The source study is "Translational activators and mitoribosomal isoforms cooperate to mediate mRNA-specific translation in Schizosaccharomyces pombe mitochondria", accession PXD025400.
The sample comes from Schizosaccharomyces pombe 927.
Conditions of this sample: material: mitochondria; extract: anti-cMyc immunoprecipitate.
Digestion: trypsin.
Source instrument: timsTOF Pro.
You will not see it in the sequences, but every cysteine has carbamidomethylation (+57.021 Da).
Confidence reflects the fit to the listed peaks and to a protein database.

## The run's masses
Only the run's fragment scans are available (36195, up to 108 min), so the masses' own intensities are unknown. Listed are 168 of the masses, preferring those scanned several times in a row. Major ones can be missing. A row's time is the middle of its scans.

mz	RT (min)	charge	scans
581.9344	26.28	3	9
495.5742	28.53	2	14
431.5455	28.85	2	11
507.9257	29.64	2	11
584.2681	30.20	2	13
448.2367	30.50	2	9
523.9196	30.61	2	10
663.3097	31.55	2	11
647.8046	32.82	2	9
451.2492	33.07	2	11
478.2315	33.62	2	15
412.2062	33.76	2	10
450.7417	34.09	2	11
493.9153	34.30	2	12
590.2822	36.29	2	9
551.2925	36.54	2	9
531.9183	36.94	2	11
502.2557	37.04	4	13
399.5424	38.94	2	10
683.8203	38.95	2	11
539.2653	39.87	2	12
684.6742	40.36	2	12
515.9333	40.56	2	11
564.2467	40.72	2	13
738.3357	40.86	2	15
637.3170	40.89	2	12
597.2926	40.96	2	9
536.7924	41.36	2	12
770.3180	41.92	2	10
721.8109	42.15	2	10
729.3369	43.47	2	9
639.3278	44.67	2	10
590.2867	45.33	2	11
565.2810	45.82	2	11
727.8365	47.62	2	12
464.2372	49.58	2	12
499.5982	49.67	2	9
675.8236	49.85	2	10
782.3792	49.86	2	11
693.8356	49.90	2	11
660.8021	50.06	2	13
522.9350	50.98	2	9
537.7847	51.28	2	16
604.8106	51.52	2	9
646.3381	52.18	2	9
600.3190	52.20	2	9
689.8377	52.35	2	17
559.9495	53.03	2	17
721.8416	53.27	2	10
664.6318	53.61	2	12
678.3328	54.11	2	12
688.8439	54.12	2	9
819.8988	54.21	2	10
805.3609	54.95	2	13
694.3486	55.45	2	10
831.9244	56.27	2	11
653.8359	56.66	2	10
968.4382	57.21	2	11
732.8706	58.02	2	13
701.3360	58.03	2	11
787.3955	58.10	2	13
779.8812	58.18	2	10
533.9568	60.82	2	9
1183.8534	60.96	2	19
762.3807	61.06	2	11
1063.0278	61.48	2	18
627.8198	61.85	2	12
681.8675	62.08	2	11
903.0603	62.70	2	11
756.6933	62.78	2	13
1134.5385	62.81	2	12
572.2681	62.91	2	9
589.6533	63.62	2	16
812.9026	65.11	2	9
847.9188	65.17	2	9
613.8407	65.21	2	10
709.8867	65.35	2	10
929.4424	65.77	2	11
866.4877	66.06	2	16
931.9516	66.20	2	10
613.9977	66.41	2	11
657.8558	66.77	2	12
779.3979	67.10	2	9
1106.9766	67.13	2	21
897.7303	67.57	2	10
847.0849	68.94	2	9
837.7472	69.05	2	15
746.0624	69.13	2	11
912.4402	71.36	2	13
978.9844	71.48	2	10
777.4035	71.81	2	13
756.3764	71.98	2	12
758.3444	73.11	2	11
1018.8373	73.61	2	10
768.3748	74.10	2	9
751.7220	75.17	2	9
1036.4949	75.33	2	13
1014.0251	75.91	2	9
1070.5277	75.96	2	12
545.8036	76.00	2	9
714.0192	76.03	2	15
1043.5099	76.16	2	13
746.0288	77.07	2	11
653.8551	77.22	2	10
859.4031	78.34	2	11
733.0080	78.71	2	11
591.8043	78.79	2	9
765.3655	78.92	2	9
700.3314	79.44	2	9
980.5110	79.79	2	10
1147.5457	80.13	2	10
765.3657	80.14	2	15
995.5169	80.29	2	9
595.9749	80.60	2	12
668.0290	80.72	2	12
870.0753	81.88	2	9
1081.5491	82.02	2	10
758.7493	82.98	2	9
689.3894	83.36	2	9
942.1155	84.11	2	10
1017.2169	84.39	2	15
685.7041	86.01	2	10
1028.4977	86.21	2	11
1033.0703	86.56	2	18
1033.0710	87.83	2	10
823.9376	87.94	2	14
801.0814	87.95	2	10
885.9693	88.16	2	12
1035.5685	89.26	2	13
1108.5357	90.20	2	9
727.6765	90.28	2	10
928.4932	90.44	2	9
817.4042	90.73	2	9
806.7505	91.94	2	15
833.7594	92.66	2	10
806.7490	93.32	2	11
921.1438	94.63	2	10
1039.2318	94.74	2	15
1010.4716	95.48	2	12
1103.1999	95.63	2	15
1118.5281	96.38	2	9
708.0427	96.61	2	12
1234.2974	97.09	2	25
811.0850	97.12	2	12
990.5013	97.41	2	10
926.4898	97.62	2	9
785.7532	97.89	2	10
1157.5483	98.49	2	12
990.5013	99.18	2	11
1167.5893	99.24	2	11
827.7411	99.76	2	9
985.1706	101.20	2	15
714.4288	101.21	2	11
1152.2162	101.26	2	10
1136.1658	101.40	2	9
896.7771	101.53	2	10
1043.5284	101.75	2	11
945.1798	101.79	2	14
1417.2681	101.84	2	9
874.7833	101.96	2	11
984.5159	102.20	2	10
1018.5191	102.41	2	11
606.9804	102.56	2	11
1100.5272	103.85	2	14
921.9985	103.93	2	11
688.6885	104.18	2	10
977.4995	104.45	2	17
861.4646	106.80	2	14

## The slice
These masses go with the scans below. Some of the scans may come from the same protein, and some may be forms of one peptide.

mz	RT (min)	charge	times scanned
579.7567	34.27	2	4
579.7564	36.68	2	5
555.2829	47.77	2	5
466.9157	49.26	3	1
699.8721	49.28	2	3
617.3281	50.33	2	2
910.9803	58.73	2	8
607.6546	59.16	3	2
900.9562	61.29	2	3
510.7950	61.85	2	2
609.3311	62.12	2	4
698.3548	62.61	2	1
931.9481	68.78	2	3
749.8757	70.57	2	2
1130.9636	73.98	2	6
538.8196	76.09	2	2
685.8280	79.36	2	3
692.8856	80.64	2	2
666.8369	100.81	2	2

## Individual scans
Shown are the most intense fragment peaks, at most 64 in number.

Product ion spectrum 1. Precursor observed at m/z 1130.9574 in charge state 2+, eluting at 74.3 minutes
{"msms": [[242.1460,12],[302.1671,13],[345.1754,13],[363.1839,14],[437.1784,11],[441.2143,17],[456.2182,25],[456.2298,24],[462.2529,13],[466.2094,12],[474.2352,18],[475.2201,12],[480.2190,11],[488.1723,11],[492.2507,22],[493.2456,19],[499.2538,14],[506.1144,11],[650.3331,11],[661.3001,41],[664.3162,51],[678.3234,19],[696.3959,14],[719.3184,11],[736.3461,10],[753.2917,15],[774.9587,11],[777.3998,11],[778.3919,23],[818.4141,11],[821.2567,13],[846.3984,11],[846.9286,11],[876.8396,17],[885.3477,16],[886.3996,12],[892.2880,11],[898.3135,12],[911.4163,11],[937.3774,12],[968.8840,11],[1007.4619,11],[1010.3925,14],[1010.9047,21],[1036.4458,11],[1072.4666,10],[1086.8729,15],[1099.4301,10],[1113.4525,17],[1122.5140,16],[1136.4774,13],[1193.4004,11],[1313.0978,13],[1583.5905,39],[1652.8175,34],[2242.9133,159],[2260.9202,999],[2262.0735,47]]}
Peak identities:
b2: 242.1460
y3-H2O: 345.1754
y3: 363.1839
y4: 462.2529
b4-H2O: 474.2352
b4-NH3: 475.2201
b4: 492.2507
a5: 650.3331
b5-NH3: 661.3001
y6: 664.3162
b5: 678.3234
y7: 777.3998
y15-NH3^2: 876.8396
y15^2: 885.3477
y9: 1007.4619
y17^2: 1010.3925
y14: 1583.5905
precursor: 2260.9202
Best hit: QLSYWGEDCDDDISDVTDK
Conf.: 90%
Not ruled out: none

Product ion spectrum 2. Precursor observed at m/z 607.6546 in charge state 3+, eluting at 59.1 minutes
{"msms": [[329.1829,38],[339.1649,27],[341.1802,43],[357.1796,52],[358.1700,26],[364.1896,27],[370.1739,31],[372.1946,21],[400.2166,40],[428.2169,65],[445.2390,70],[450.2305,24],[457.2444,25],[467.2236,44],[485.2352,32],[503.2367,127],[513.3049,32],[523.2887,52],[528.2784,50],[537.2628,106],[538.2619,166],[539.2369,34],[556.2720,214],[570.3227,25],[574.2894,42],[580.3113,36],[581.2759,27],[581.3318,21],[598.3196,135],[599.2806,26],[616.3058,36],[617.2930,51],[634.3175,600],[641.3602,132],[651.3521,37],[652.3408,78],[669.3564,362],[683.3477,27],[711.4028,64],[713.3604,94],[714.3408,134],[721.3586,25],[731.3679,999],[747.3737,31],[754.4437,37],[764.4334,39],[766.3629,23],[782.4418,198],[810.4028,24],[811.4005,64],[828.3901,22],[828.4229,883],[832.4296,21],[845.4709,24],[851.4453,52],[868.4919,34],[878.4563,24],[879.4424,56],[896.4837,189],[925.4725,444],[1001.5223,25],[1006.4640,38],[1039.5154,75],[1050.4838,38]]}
Peak identities:
int. SQL: 329.1829
b4: 341.1802
y7-H2O^2: 357.1796
a5: 400.2166
b5: 428.2169
y4: 450.2305
int. PTASQ: 485.2352
a6: 528.2784
y5: 537.2628
b6-H2O: 538.2619
b6: 556.2720
int. PTASQL: 598.3196
y6-H2O: 616.3058
y6-NH3: 617.2930
y6: 634.3175
a7: 641.3602
b7-H2O: 651.3521
b7: 669.3564
y7-H2O: 713.3604
y7-NH3: 714.3408
y7: 731.3679
a8: 754.4437
b8-H2O: 764.4334
b8: 782.4418
y8-H2O: 810.4028
y8-NH3: 811.4005
y8: 828.4229
a9: 868.4919
b9: 896.4837
y9: 925.4725
y10: 1039.5154
Best hit: APTASQLLNPPPPSSSTR
Conf.: 99%
Not ruled out: none

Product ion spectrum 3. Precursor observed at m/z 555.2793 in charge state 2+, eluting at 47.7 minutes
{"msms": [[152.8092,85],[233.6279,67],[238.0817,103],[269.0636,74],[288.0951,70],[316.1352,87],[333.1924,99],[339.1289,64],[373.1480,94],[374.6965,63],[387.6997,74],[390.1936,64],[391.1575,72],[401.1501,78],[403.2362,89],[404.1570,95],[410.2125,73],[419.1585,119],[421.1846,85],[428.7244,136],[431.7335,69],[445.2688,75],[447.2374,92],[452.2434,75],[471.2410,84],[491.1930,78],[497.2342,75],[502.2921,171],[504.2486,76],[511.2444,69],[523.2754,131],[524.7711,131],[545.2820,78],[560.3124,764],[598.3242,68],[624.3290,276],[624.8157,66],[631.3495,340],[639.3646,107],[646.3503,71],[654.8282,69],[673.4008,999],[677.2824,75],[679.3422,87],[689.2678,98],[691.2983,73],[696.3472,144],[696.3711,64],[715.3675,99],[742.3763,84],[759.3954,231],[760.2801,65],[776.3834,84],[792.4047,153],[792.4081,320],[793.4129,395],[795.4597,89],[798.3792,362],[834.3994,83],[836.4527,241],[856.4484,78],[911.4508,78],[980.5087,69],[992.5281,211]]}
Peak identities:
y3: 333.1924
b4-H2O: 419.1585
y4: 447.2374
y5: 560.3124
y6: 673.4008
y7: 836.4527
y9: 980.5087
Best hit: EGSYLINASR
Conf.: 99%
Not ruled out: none

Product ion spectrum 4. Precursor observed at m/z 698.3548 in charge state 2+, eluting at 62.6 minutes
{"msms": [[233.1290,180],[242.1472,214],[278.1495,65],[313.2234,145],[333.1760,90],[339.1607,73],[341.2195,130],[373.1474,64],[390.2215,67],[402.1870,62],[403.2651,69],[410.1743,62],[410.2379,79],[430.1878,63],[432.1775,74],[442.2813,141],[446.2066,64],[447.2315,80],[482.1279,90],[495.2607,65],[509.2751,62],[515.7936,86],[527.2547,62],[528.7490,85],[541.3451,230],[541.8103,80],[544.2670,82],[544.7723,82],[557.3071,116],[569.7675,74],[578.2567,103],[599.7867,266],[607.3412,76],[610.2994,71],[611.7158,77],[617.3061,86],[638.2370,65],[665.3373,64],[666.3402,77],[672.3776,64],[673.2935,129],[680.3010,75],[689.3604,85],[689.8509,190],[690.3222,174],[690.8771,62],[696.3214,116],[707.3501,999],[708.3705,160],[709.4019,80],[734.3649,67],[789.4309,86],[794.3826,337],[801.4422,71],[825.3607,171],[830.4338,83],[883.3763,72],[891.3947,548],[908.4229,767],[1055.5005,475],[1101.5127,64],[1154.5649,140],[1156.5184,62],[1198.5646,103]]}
Peak identities:
b3: 242.1472
a4: 313.2234
b4: 341.2195
y8-NH3^2: 446.2066
y4: 447.2315
y5: 610.2994
b7: 689.3604
precursor-NH3^2: 689.8509
y6-NH3: 690.3222
y6: 707.3501
y7: 794.3826
y8-NH3: 891.3947
y8: 908.4229
y9: 1055.5005
y10: 1154.5649
Best hit: GIAVFNSPYANSR
Conf.: 99%
Not ruled out: none

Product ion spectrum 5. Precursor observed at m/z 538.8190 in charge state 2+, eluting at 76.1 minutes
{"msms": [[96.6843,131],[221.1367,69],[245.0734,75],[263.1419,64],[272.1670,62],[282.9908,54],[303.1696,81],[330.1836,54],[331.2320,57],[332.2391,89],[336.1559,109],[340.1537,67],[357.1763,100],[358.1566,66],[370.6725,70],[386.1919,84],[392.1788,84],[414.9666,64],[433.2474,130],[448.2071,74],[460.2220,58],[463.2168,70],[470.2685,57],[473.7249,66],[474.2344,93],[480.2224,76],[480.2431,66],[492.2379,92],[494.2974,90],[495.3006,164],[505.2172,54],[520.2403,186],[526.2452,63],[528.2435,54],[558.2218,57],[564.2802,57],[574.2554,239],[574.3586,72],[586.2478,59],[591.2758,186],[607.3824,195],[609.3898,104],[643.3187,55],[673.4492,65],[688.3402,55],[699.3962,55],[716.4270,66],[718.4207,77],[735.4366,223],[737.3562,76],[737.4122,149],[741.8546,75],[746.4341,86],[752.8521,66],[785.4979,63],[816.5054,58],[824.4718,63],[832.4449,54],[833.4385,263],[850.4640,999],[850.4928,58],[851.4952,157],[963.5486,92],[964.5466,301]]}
Peak identities:
y3: 331.2320
int. LDQ: 357.1763
y4: 494.2974
int. DQIY: 520.2403
y5: 607.3824
y6-NH3: 718.4207
y6: 735.4366
y7-H2O: 832.4449
y7-NH3: 833.4385
y7: 850.4640
y8: 963.5486
Best hit: LLDQIYALK
Conf.: 99%
Not ruled out: none

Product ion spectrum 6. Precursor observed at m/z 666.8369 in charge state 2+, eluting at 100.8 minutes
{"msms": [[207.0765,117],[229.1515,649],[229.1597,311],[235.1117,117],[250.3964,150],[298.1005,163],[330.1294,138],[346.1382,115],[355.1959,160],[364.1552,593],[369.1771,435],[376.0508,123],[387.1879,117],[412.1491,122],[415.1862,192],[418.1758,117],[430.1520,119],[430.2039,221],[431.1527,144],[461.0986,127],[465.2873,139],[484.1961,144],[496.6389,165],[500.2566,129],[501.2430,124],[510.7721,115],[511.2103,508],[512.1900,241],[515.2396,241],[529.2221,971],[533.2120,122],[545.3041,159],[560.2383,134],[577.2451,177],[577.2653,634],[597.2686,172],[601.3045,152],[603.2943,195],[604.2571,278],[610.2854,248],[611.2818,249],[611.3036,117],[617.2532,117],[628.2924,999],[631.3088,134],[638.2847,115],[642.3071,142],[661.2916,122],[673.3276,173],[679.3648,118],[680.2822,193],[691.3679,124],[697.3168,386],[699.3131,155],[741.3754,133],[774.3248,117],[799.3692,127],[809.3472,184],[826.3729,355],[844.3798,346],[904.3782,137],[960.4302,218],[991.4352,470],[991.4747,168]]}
Peak identities:
y2: 229.1515
b3-H2O: 298.1005
a4: 387.1879
b4: 415.1862
b5-H2O: 511.2103
b5-NH3: 512.1900
b5: 529.2221
b6-H2O: 610.2854
b6: 628.2924
b7-H2O: 697.3168
b8-H2O: 844.3798
b9: 991.4352
Best hit: EADVNVSFELPL
Conf.: 90%
Not ruled out: none

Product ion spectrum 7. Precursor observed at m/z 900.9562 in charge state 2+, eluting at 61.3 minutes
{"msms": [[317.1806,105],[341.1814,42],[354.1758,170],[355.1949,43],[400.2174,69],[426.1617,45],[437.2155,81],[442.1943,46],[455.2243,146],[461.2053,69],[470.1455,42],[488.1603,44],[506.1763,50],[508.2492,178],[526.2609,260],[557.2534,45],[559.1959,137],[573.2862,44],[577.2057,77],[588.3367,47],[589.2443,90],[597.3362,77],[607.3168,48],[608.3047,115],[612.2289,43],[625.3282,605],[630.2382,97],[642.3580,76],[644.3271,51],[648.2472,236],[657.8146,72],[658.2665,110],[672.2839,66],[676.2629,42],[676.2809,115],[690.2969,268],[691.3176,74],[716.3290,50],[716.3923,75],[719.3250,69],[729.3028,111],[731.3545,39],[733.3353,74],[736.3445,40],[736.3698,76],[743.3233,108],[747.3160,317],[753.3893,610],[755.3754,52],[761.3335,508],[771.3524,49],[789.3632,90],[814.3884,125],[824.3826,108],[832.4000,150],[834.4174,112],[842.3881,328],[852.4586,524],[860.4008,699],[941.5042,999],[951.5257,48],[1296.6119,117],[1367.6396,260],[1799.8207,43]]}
Peak identities:
y3: 317.1806
int. PQQ: 354.1758
int. QTAV: 400.2174
int. PQQT: 455.2243
int. PQQTA: 526.2609
b6-H2O: 557.2534
y6: 588.3367
int. PQQTAV: 625.3282
b7-H2O: 672.2839
b7: 690.2969
y7: 716.3923
a8: 733.3353
b8-H2O: 743.3233
b8: 761.3335
a9: 832.4000
b9-H2O: 842.3881
b9: 860.4008
y9: 941.5042
b13-H2O: 1296.6119
b14-H2O: 1367.6396
Best hit: IASESSDAVPQQTAVQVA
Conf.: 90%
Not ruled out: none

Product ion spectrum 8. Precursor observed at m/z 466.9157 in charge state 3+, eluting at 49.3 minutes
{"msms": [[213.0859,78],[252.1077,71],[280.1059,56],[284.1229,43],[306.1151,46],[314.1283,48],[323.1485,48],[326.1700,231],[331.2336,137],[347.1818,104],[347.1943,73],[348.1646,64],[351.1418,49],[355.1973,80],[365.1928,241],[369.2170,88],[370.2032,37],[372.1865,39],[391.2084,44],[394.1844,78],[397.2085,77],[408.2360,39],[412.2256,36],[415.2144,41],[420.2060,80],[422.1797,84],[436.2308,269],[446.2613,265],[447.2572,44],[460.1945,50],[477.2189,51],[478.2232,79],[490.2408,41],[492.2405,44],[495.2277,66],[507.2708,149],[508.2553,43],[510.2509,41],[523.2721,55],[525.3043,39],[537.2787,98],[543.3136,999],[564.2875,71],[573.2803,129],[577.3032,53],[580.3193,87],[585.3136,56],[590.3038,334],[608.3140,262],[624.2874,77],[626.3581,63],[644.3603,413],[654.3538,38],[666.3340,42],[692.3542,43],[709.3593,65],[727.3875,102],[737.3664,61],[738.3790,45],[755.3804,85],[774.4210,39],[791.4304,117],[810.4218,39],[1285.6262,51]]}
Peak identities:
int. PD: 213.0859
int. NH: 252.1077
int. NHA: 323.1485
int. PDL: 326.1700
y3: 331.2336
b3-H2O: 347.1818
b3-NH3: 348.1646
b3: 365.1928
y11^3: 391.2084
int. NHAA: 394.1844
int. PDLA: 397.2085
a4: 408.2360
b8-NH3^2: 420.2060
b4: 436.2308
y4: 446.2613
b5-NH3: 490.2408
b5: 507.2708
y5-H2O: 525.3043
y5: 543.3136
y11-H2O^2: 577.3032
a6: 580.3193
b6-H2O: 590.3038
b6: 608.3140
y6: 644.3603
a7: 727.3875
b7-H2O: 737.3664
b7: 755.3804
y7: 791.4304
Best hit: INHAATFTPDLAK
Conf.: 99%
Not ruled out: none

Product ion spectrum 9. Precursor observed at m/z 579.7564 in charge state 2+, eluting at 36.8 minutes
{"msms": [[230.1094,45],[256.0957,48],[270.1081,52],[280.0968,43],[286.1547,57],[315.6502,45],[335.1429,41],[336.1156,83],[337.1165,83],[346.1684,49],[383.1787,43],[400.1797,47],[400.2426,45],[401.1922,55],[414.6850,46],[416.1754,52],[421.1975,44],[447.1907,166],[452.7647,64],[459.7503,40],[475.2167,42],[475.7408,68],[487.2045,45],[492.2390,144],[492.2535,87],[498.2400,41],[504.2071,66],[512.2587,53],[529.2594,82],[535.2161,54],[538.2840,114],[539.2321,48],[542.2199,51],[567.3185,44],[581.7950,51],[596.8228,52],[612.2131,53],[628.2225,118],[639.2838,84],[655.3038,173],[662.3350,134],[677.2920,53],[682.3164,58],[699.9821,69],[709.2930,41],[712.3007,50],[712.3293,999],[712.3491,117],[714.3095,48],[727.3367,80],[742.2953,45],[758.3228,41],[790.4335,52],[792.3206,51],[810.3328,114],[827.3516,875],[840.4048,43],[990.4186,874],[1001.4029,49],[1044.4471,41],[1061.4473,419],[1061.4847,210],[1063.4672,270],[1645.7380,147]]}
Peak identities:
int. YDG: 336.1156
y3-NH3: 346.1684
b4: 447.1907
y4-NH3: 475.2167
y8-NH3^2: 487.2045
y4: 492.2390
b5: 504.2071
y5: 655.3038
y6: 712.3293
y7-NH3: 810.3328
y7: 827.3516
y8: 990.4186
y9-NH3: 1044.4471
y9: 1061.4473
Best hit: PAYDGYETSR
Conf.: 99%
Not ruled out: none

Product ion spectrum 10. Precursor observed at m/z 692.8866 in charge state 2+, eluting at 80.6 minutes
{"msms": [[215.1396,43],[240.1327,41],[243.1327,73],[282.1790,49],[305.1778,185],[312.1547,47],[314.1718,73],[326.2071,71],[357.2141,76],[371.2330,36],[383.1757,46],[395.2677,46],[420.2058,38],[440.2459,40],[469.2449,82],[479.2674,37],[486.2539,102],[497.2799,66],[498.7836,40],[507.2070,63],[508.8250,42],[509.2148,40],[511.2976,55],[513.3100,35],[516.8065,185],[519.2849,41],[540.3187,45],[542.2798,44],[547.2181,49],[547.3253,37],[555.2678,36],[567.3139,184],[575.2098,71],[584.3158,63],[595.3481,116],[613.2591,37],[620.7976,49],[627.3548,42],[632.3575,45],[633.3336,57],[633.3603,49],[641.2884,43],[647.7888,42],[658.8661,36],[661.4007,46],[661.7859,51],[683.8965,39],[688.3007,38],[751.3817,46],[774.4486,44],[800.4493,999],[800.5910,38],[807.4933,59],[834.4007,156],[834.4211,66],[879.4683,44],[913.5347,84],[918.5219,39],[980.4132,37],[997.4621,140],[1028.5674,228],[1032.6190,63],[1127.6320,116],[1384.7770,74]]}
Peak identities:
b3-H2O: 240.1327
int. IPA: 282.1790
y3: 305.1778
int. VVD: 314.1718
b4: 357.2141
int. IPAL: 395.2677
y4: 420.2058
y5: 519.2849
b6-H2O: 567.3139
y6: 632.3575
y8: 800.4493
y9: 913.5347
y10: 1028.5674
y11: 1127.6320
Best hit: GTVVDIPALVDASK
Conf.: 99%
Not ruled out: none

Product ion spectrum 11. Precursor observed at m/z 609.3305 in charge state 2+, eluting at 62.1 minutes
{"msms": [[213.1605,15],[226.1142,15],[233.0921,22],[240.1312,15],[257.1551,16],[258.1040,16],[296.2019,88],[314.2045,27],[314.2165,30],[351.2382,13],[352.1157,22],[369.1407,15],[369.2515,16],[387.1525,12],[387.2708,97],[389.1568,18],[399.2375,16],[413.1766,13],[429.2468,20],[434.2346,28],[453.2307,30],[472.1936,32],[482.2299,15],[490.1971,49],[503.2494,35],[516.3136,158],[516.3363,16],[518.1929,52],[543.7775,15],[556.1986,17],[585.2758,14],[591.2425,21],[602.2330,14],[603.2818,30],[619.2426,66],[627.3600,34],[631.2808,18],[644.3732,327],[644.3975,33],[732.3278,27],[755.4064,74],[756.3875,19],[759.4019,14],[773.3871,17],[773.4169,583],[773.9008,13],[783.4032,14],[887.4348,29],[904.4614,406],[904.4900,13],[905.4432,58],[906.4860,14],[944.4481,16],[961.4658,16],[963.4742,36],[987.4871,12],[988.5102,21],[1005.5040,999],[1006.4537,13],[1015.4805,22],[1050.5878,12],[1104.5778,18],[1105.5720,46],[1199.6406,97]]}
Peak identities:
b2: 213.1605
b3-H2O: 296.2019
b3: 314.2045
int. EQE-H2O: 369.1407
int. EQE: 387.1525
y3: 387.2708
int. TMEQ: 490.1971
y8^2: 503.2494
y4: 516.3136
int. MEQE: 518.1929
y9-H2O^2: 543.7775
y5: 644.3732
y6-H2O: 755.4064
y6-NH3: 756.3875
y6: 773.4169
y7-NH3: 887.4348
y7: 904.4614
y8-H2O: 987.4871
y8: 1005.5040
y9: 1104.5778
Best hit: LVTMEQELVR
Conf.: 99%
Not ruled out: none

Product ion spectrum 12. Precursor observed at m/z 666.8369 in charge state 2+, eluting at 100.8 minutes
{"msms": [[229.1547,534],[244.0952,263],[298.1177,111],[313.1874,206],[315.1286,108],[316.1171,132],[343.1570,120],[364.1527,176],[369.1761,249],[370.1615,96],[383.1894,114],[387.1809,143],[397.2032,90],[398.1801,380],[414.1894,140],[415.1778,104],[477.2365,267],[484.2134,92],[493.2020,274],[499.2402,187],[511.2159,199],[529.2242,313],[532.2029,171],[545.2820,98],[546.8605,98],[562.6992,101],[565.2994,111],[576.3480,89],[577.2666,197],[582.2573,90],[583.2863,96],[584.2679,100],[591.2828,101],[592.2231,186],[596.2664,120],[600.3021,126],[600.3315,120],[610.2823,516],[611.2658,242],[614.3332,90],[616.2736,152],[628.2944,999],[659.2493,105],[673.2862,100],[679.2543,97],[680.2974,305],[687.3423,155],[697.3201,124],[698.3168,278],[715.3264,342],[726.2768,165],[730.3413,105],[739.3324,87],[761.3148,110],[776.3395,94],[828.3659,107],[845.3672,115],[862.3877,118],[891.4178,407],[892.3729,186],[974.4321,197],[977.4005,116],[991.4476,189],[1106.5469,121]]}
Same precursor as scan 6 and at about the same time. The peaks in common include that scan's b4, b5, b6, b9 and y2.
Peak identities:
y2: 229.1547
int. VNV: 313.1874
b3: 316.1171
int. SFE: 364.1527
b4: 415.1778
int. SFEL: 477.2365
b5-H2O: 511.2159
b5: 529.2242
a6: 600.3021
y5-H2O: 600.3315
b6-H2O: 610.2823
b6-NH3: 611.2658
b6: 628.2944
b7-H2O: 697.3201
b7: 715.3264
b8-NH3: 845.3672
b8: 862.3877
b9: 991.4476
Best hit: EADVNVSFELPL
Conf.: 99%
Not ruled out: none

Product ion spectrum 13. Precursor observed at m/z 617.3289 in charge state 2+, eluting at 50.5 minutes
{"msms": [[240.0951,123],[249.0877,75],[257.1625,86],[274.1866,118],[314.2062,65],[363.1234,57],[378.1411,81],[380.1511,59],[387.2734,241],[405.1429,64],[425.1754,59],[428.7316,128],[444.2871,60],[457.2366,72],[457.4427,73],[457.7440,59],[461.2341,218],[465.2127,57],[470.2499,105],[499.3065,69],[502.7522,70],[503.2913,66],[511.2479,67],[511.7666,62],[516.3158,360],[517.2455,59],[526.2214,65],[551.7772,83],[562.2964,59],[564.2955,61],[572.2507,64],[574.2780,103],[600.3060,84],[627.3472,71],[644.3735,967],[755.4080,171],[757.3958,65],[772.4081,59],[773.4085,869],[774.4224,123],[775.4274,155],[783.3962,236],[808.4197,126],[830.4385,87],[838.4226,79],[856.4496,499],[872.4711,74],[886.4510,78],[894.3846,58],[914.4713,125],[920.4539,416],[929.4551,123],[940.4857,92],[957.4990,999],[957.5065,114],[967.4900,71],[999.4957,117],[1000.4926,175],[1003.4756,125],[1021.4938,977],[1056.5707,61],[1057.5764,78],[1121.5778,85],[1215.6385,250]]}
Against scan 11, the neutral mass is about 16.00 Da heavier. The peaks in common include scan 11's b3, y3, y4, y5 and y6. Shifted by that mass, divided by the ion's charge: that scan's y7 to 920.4539, y8 to 1021.4938, y8^2 to 511.2479.
Peak identities:
int. TM[Oxidation]: 249.0877
y2-NH3: 257.1625
y2: 274.1866
b3: 314.2062
y3: 387.2734
int. M[Oxidation]EQ: 405.1429
b4: 461.2341
y8^2: 511.2479
y4: 516.3158
y9-H2O^2: 551.7772
y5-NH3: 627.3472
y5: 644.3735
y6-H2O: 755.4080
y6: 773.4085
y7-CH4SO: 856.4496
y7: 920.4539
y8-CH4SO: 957.4990
y8-H2O: 1003.4756
y8: 1021.4938
y9-CH4SO: 1056.5707
y9-CH4SO 13C: 1057.5764
Best hit: LVTM[Oxidation]EQELVR
Conf.: 99%
Not ruled out: none

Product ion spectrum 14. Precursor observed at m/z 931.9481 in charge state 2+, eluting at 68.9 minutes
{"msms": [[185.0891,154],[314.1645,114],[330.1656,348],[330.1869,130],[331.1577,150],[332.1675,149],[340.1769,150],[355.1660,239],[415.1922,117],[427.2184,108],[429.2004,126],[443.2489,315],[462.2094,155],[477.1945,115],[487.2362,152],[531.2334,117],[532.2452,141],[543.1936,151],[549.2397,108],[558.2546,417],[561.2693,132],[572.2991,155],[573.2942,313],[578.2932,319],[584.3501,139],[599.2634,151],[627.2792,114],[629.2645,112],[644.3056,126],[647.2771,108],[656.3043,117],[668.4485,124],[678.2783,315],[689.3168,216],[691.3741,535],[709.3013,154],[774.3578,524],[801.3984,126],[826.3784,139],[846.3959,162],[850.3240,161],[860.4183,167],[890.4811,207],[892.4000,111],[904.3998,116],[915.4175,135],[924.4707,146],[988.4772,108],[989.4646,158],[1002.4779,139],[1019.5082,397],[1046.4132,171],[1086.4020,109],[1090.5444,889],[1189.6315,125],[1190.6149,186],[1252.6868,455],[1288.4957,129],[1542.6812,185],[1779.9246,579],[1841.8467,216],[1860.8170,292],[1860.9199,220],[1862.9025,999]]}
Peak identities:
b5-H2O: 543.1936
y5-NH3: 561.2693
y5: 578.2932
y6: 691.3741
b8-H2O: 826.3784
y8: 890.4811
y9-NH3: 1002.4779
y9: 1019.5082
y10: 1090.5444
y11: 1189.6315
precursor: 1862.9025
Best hit: EEAACLVAEAQLSNTTR
Conf.: 90%
Not ruled out: none

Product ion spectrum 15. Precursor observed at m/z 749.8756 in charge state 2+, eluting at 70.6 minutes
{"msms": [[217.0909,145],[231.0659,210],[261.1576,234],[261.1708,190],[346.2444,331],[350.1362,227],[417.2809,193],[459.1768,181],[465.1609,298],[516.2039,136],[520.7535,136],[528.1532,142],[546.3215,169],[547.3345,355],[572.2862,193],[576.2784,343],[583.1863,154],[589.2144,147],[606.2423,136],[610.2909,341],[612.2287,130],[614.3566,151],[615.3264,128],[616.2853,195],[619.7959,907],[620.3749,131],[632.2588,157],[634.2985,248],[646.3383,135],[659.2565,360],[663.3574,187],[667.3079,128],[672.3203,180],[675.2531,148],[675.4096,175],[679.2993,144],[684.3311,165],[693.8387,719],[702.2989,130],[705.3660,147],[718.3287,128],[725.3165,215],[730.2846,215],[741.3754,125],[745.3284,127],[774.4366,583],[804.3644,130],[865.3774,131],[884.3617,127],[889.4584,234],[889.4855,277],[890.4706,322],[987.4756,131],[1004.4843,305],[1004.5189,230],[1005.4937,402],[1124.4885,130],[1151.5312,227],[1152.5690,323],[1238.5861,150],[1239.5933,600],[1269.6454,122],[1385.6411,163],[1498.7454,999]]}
Peak identities:
b2: 261.1576
y3: 346.2444
int. SFD: 350.1362
y4: 417.2809
int. SFDD: 465.1609
y5: 546.3215
y10^2: 576.2784
b5: 610.2909
y11^2: 619.7959
y12-H2O^2: 684.3311
b6: 725.3165
y7: 774.4366
y8: 889.4584
y9-NH3: 987.4756
y9: 1004.4843
y11: 1238.5861
y12: 1385.6411
precursor: 1498.7454
Best hit: IFSFDDLDEAAKK
Conf.: 99%
Not ruled out: none

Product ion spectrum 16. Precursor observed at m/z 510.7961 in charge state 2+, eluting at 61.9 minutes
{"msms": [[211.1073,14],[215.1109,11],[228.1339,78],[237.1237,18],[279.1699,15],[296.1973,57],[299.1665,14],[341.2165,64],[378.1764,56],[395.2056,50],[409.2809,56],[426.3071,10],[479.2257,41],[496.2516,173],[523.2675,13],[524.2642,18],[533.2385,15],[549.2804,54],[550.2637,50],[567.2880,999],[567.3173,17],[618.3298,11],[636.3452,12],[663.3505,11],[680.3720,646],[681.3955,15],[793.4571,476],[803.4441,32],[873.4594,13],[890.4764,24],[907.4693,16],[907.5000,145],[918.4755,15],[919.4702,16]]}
Peak identities:
b2-NH3: 211.1073
y2-NH3: 215.1109
b2: 228.1339
b3: 341.2165
y3-NH3: 378.1764
y3: 395.2056
y4-NH3: 479.2257
y4: 496.2516
y5-H2O: 549.2804
y5-NH3: 550.2637
y5: 567.2880
y6-NH3: 663.3505
y6: 680.3720
y7: 793.4571
y8-NH3: 890.4764
y8: 907.5000
Best hit: LNLIATYGR
Conf.: 99%
Not ruled out: none

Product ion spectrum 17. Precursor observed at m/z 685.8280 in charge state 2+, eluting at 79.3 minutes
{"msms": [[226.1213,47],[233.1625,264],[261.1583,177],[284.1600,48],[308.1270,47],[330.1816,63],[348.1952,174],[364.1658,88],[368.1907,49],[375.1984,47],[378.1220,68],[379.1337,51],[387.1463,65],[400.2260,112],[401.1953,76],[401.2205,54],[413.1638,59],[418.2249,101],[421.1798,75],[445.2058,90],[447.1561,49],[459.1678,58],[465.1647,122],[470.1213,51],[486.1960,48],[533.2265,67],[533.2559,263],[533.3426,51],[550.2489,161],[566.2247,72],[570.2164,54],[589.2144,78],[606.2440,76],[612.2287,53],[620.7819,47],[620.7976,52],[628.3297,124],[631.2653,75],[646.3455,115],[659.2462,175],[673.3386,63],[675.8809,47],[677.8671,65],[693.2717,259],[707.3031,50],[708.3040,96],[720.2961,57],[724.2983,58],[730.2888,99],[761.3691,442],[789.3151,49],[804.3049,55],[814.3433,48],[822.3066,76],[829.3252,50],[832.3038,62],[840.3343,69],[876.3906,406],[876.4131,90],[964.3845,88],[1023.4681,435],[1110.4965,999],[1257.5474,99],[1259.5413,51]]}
Relative to scan 15, this peptide measures about 128.10 Da lighter. The peaks in common include scan 15's b2. Moved by the same mass: scan 15's y5 to 418.2249 (y4 here), y7 to 646.3455 (y6 here), y8 to 761.3691 (y7 here), y9 to 876.3906 (y8 here), y11 to 1110.4965 (y10 here).
Peak identities:
a2: 233.1625
b2: 261.1583
b3-H2O: 330.1816
b3: 348.1952
y4-H2O: 400.2260
y4-NH3: 401.1953
y4: 418.2249
int. SFDD: 465.1647
y5: 533.2559
y11-NH3^2: 620.7819
y6-H2O: 628.3297
y6: 646.3455
b6-H2O: 707.3031
y7: 761.3691
y8: 876.3906
y9: 1023.4681
y10: 1110.4965
y11: 1257.5474
Best hit: IFSFDDLDEAAK
Conf.: 99%
Not ruled out: none

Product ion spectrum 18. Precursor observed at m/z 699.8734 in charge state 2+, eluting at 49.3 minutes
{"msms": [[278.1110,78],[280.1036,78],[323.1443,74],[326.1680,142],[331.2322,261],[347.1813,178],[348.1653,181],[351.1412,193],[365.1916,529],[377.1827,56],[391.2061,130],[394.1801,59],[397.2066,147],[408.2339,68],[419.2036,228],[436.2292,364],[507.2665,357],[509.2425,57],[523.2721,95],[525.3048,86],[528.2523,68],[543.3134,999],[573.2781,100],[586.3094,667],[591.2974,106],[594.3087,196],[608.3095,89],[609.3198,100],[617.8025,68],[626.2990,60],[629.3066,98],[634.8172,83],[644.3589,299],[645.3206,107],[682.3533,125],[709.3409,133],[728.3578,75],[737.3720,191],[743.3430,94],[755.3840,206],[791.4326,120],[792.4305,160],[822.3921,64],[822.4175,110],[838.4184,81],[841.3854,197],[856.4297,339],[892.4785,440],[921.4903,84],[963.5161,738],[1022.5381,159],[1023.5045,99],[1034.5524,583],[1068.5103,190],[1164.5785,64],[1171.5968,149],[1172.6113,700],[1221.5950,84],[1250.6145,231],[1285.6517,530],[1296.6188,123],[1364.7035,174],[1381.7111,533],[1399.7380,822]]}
Same neutral mass as scan 8, at another charge and at about the same time. Shared peaks include that scan's b4, b5, b6, b7, y3, y5, y6 and y7.
Peak identities:
int. NHA: 323.1443
int. PDL: 326.1680
y3: 331.2322
b3-H2O: 347.1813
b3-NH3: 348.1653
b3: 365.1916
int. NHAA: 394.1801
int. PDLA: 397.2066
a4: 408.2339
b4-NH3: 419.2036
b4: 436.2292
b5: 507.2665
y5-H2O: 525.3048
y5: 543.3134
y11^2: 586.3094
b11^2: 591.2974
b6: 608.3095
y12-NH3^2: 634.8172
y6: 644.3589
b7-H2O: 737.3720
b7: 755.3840
y7: 791.4326
b8-H2O: 838.4184
b8: 856.4297
y8: 892.4785
y9: 963.5161
y10: 1034.5524
b10: 1068.5103
b11-NH3: 1164.5785
y11: 1171.5968
y12: 1285.6517
Best hit: INHAATFTPDLAK
Conf.: 99%
Not ruled out: none

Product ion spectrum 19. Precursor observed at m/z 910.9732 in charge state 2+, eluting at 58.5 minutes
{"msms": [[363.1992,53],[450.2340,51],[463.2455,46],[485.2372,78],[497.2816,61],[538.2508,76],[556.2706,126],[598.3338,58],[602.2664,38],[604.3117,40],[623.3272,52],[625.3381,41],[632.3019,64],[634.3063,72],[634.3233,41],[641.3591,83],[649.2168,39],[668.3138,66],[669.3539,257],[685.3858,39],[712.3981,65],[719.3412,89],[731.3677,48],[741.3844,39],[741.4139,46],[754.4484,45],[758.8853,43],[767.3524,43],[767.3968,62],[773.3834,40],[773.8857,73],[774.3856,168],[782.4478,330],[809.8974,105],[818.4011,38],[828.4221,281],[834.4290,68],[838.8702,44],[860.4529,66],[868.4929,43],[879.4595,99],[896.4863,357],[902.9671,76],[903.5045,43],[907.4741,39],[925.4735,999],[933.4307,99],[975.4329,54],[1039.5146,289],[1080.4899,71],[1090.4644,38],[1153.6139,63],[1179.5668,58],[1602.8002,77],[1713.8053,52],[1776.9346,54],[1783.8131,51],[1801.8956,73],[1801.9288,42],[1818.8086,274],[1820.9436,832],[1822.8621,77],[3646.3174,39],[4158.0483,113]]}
Same neutral mass as scan 2, in a different charge state. The peaks in common include that scan's b8, b9, y4, y6, y7, y8, y9 and y10.
Peak identities:
y3: 363.1992
y4: 450.2340
y9^2: 463.2455
int. PTASQ: 485.2372
b6: 556.2706
y6: 634.3233
a7: 641.3591
b7: 669.3539
y7: 731.3677
a8: 754.4484
y15-H2O^2: 767.3968
b8: 782.4478
y8: 828.4221
a9: 868.4929
b9-NH3: 879.4595
b9: 896.4863
y9-H2O: 907.4741
y9: 925.4735
y10: 1039.5146
precursor: 1820.9436
Best hit: APTASQLLNPPPPSSSTR
Conf.: 99%
Not ruled out: none

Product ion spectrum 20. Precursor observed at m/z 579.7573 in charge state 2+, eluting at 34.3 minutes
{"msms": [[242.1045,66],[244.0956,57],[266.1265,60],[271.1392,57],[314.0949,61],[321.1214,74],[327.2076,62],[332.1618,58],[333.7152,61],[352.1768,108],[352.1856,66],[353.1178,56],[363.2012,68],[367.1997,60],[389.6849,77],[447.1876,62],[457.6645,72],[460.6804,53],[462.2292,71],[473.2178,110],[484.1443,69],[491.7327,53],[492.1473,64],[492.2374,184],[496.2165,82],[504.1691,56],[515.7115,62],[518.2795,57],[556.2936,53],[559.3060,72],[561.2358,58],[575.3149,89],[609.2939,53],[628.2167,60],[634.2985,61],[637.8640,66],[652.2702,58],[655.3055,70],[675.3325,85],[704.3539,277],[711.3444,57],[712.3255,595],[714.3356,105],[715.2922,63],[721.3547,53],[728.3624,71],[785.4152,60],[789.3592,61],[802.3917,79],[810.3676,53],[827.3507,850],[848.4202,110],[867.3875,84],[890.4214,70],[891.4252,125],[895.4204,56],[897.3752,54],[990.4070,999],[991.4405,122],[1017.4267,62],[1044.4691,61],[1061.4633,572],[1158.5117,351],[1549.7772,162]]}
Same precursor as scan 9, but 2 min earlier. Shared peaks include scan 9's b4, y4, y5, y6, y7, y8 and y9.
Peak identities:
b3: 332.1618
y3: 363.2012
b4: 447.1876
y4: 492.2374
y5: 655.3055
y6: 712.3255
y7: 827.3507
b8: 897.3752
y8: 990.4070
y9: 1061.4633
precursor: 1158.5117
Best hit: PAYDGYETSR
Conf.: 99%
Not ruled out: none

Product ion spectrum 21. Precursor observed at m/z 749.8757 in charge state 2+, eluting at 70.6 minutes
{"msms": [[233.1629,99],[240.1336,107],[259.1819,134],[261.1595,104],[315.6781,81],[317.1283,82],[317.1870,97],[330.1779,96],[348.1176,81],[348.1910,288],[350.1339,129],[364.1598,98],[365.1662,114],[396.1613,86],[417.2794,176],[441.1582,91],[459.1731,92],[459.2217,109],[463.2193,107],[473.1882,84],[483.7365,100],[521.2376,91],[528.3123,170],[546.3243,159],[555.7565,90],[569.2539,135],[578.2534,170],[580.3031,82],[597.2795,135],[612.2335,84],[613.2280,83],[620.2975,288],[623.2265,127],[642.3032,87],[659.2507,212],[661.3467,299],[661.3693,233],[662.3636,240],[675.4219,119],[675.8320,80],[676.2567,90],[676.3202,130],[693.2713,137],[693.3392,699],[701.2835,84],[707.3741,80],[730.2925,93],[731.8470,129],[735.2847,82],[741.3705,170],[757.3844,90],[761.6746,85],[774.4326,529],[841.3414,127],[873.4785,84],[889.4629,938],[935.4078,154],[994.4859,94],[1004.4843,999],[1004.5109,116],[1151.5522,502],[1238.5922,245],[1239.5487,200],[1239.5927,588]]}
The same precursor as scan 15 and at about the same time. Shared peaks include scan 15's b2, y4, y5, y7, y8, y9 and y11.
Peak identities:
a2: 233.1629
b2: 261.1595
b3-H2O: 330.1779
b3: 348.1910
int. SFD: 350.1339
y4: 417.2794
int. DDLD: 459.1731
int. DLDE: 473.1882
y5-H2O: 528.3123
y5: 546.3243
y6: 661.3467
y12^2: 693.3392
precursor-NH3^2: 741.3705
y7: 774.4326
y8: 889.4629
b8-H2O: 935.4078
y9: 1004.4843
y10: 1151.5522
y11: 1238.5922
Best hit: IFSFDDLDEAAKK
Conf.: 99%
Not ruled out: none

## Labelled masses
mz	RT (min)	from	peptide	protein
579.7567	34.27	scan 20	PAYDGYETSR	pil1
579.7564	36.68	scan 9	PAYDGYETSR	pil1
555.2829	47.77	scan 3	EGSYLINASR	SPCC364.07
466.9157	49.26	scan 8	INHAATFTPDLAK	pil1
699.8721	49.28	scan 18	INHAATFTPDLAK	pil1
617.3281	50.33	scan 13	LVTM[Oxidation]EQELVR	pil1
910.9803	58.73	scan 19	APTASQLLNPPPPSSSTR	pil1
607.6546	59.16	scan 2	APTASQLLNPPPPSSSTR	pil1
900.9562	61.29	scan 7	IASESSDAVPQQTAVQVA	pil1
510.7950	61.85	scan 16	LNLIATYGR	pil1
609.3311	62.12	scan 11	LVTMEQELVR	pil1
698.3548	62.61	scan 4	GIAVFNSPYANSR	SPCC364.07
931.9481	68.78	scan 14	EEAACLVAEAQLSNTTR	pil1
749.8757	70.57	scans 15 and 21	IFSFDDLDEAAKK	SPCC1620.08
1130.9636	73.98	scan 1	QLSYWGEDCDDDISDVTDK	pil1
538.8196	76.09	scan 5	LLDQIYALK	pil1
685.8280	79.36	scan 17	IFSFDDLDEAAK	SPCC1620.08
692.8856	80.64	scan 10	GTVVDIPALVDASK	SPCC364.07
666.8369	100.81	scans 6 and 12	EADVNVSFELPL	SPCC1620.08

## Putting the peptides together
- Scans 1, 2, 5, 7, 8, 9, 11, 13, 14, 16, 18, 19 and 20: 9 peptides of Probable sphingolipid long chain base-responsive protein pil1 (pil1, O74960). These scans cover residues 13-30, 44-56, 85-103, 149-157, 166-192, 213-221, 239-248 and 334-351 of its 351 residues.
- Scans 3, 4 and 10: 3 peptides of Putative D-3-phosphoglycerate dehydrogenase (SPCC364.07, P87228). These scans cover residues 142-154 and 275-298 of its 466 residues.
- Scans 6, 12, 15, 17 and 21: 3 peptides of Succinate--CoA ligase [ADP-forming] subunit beta, mitochondrial (SPCC1620.08, O94415). These scans cover residues 397-409 and 422-433 of its 433 residues.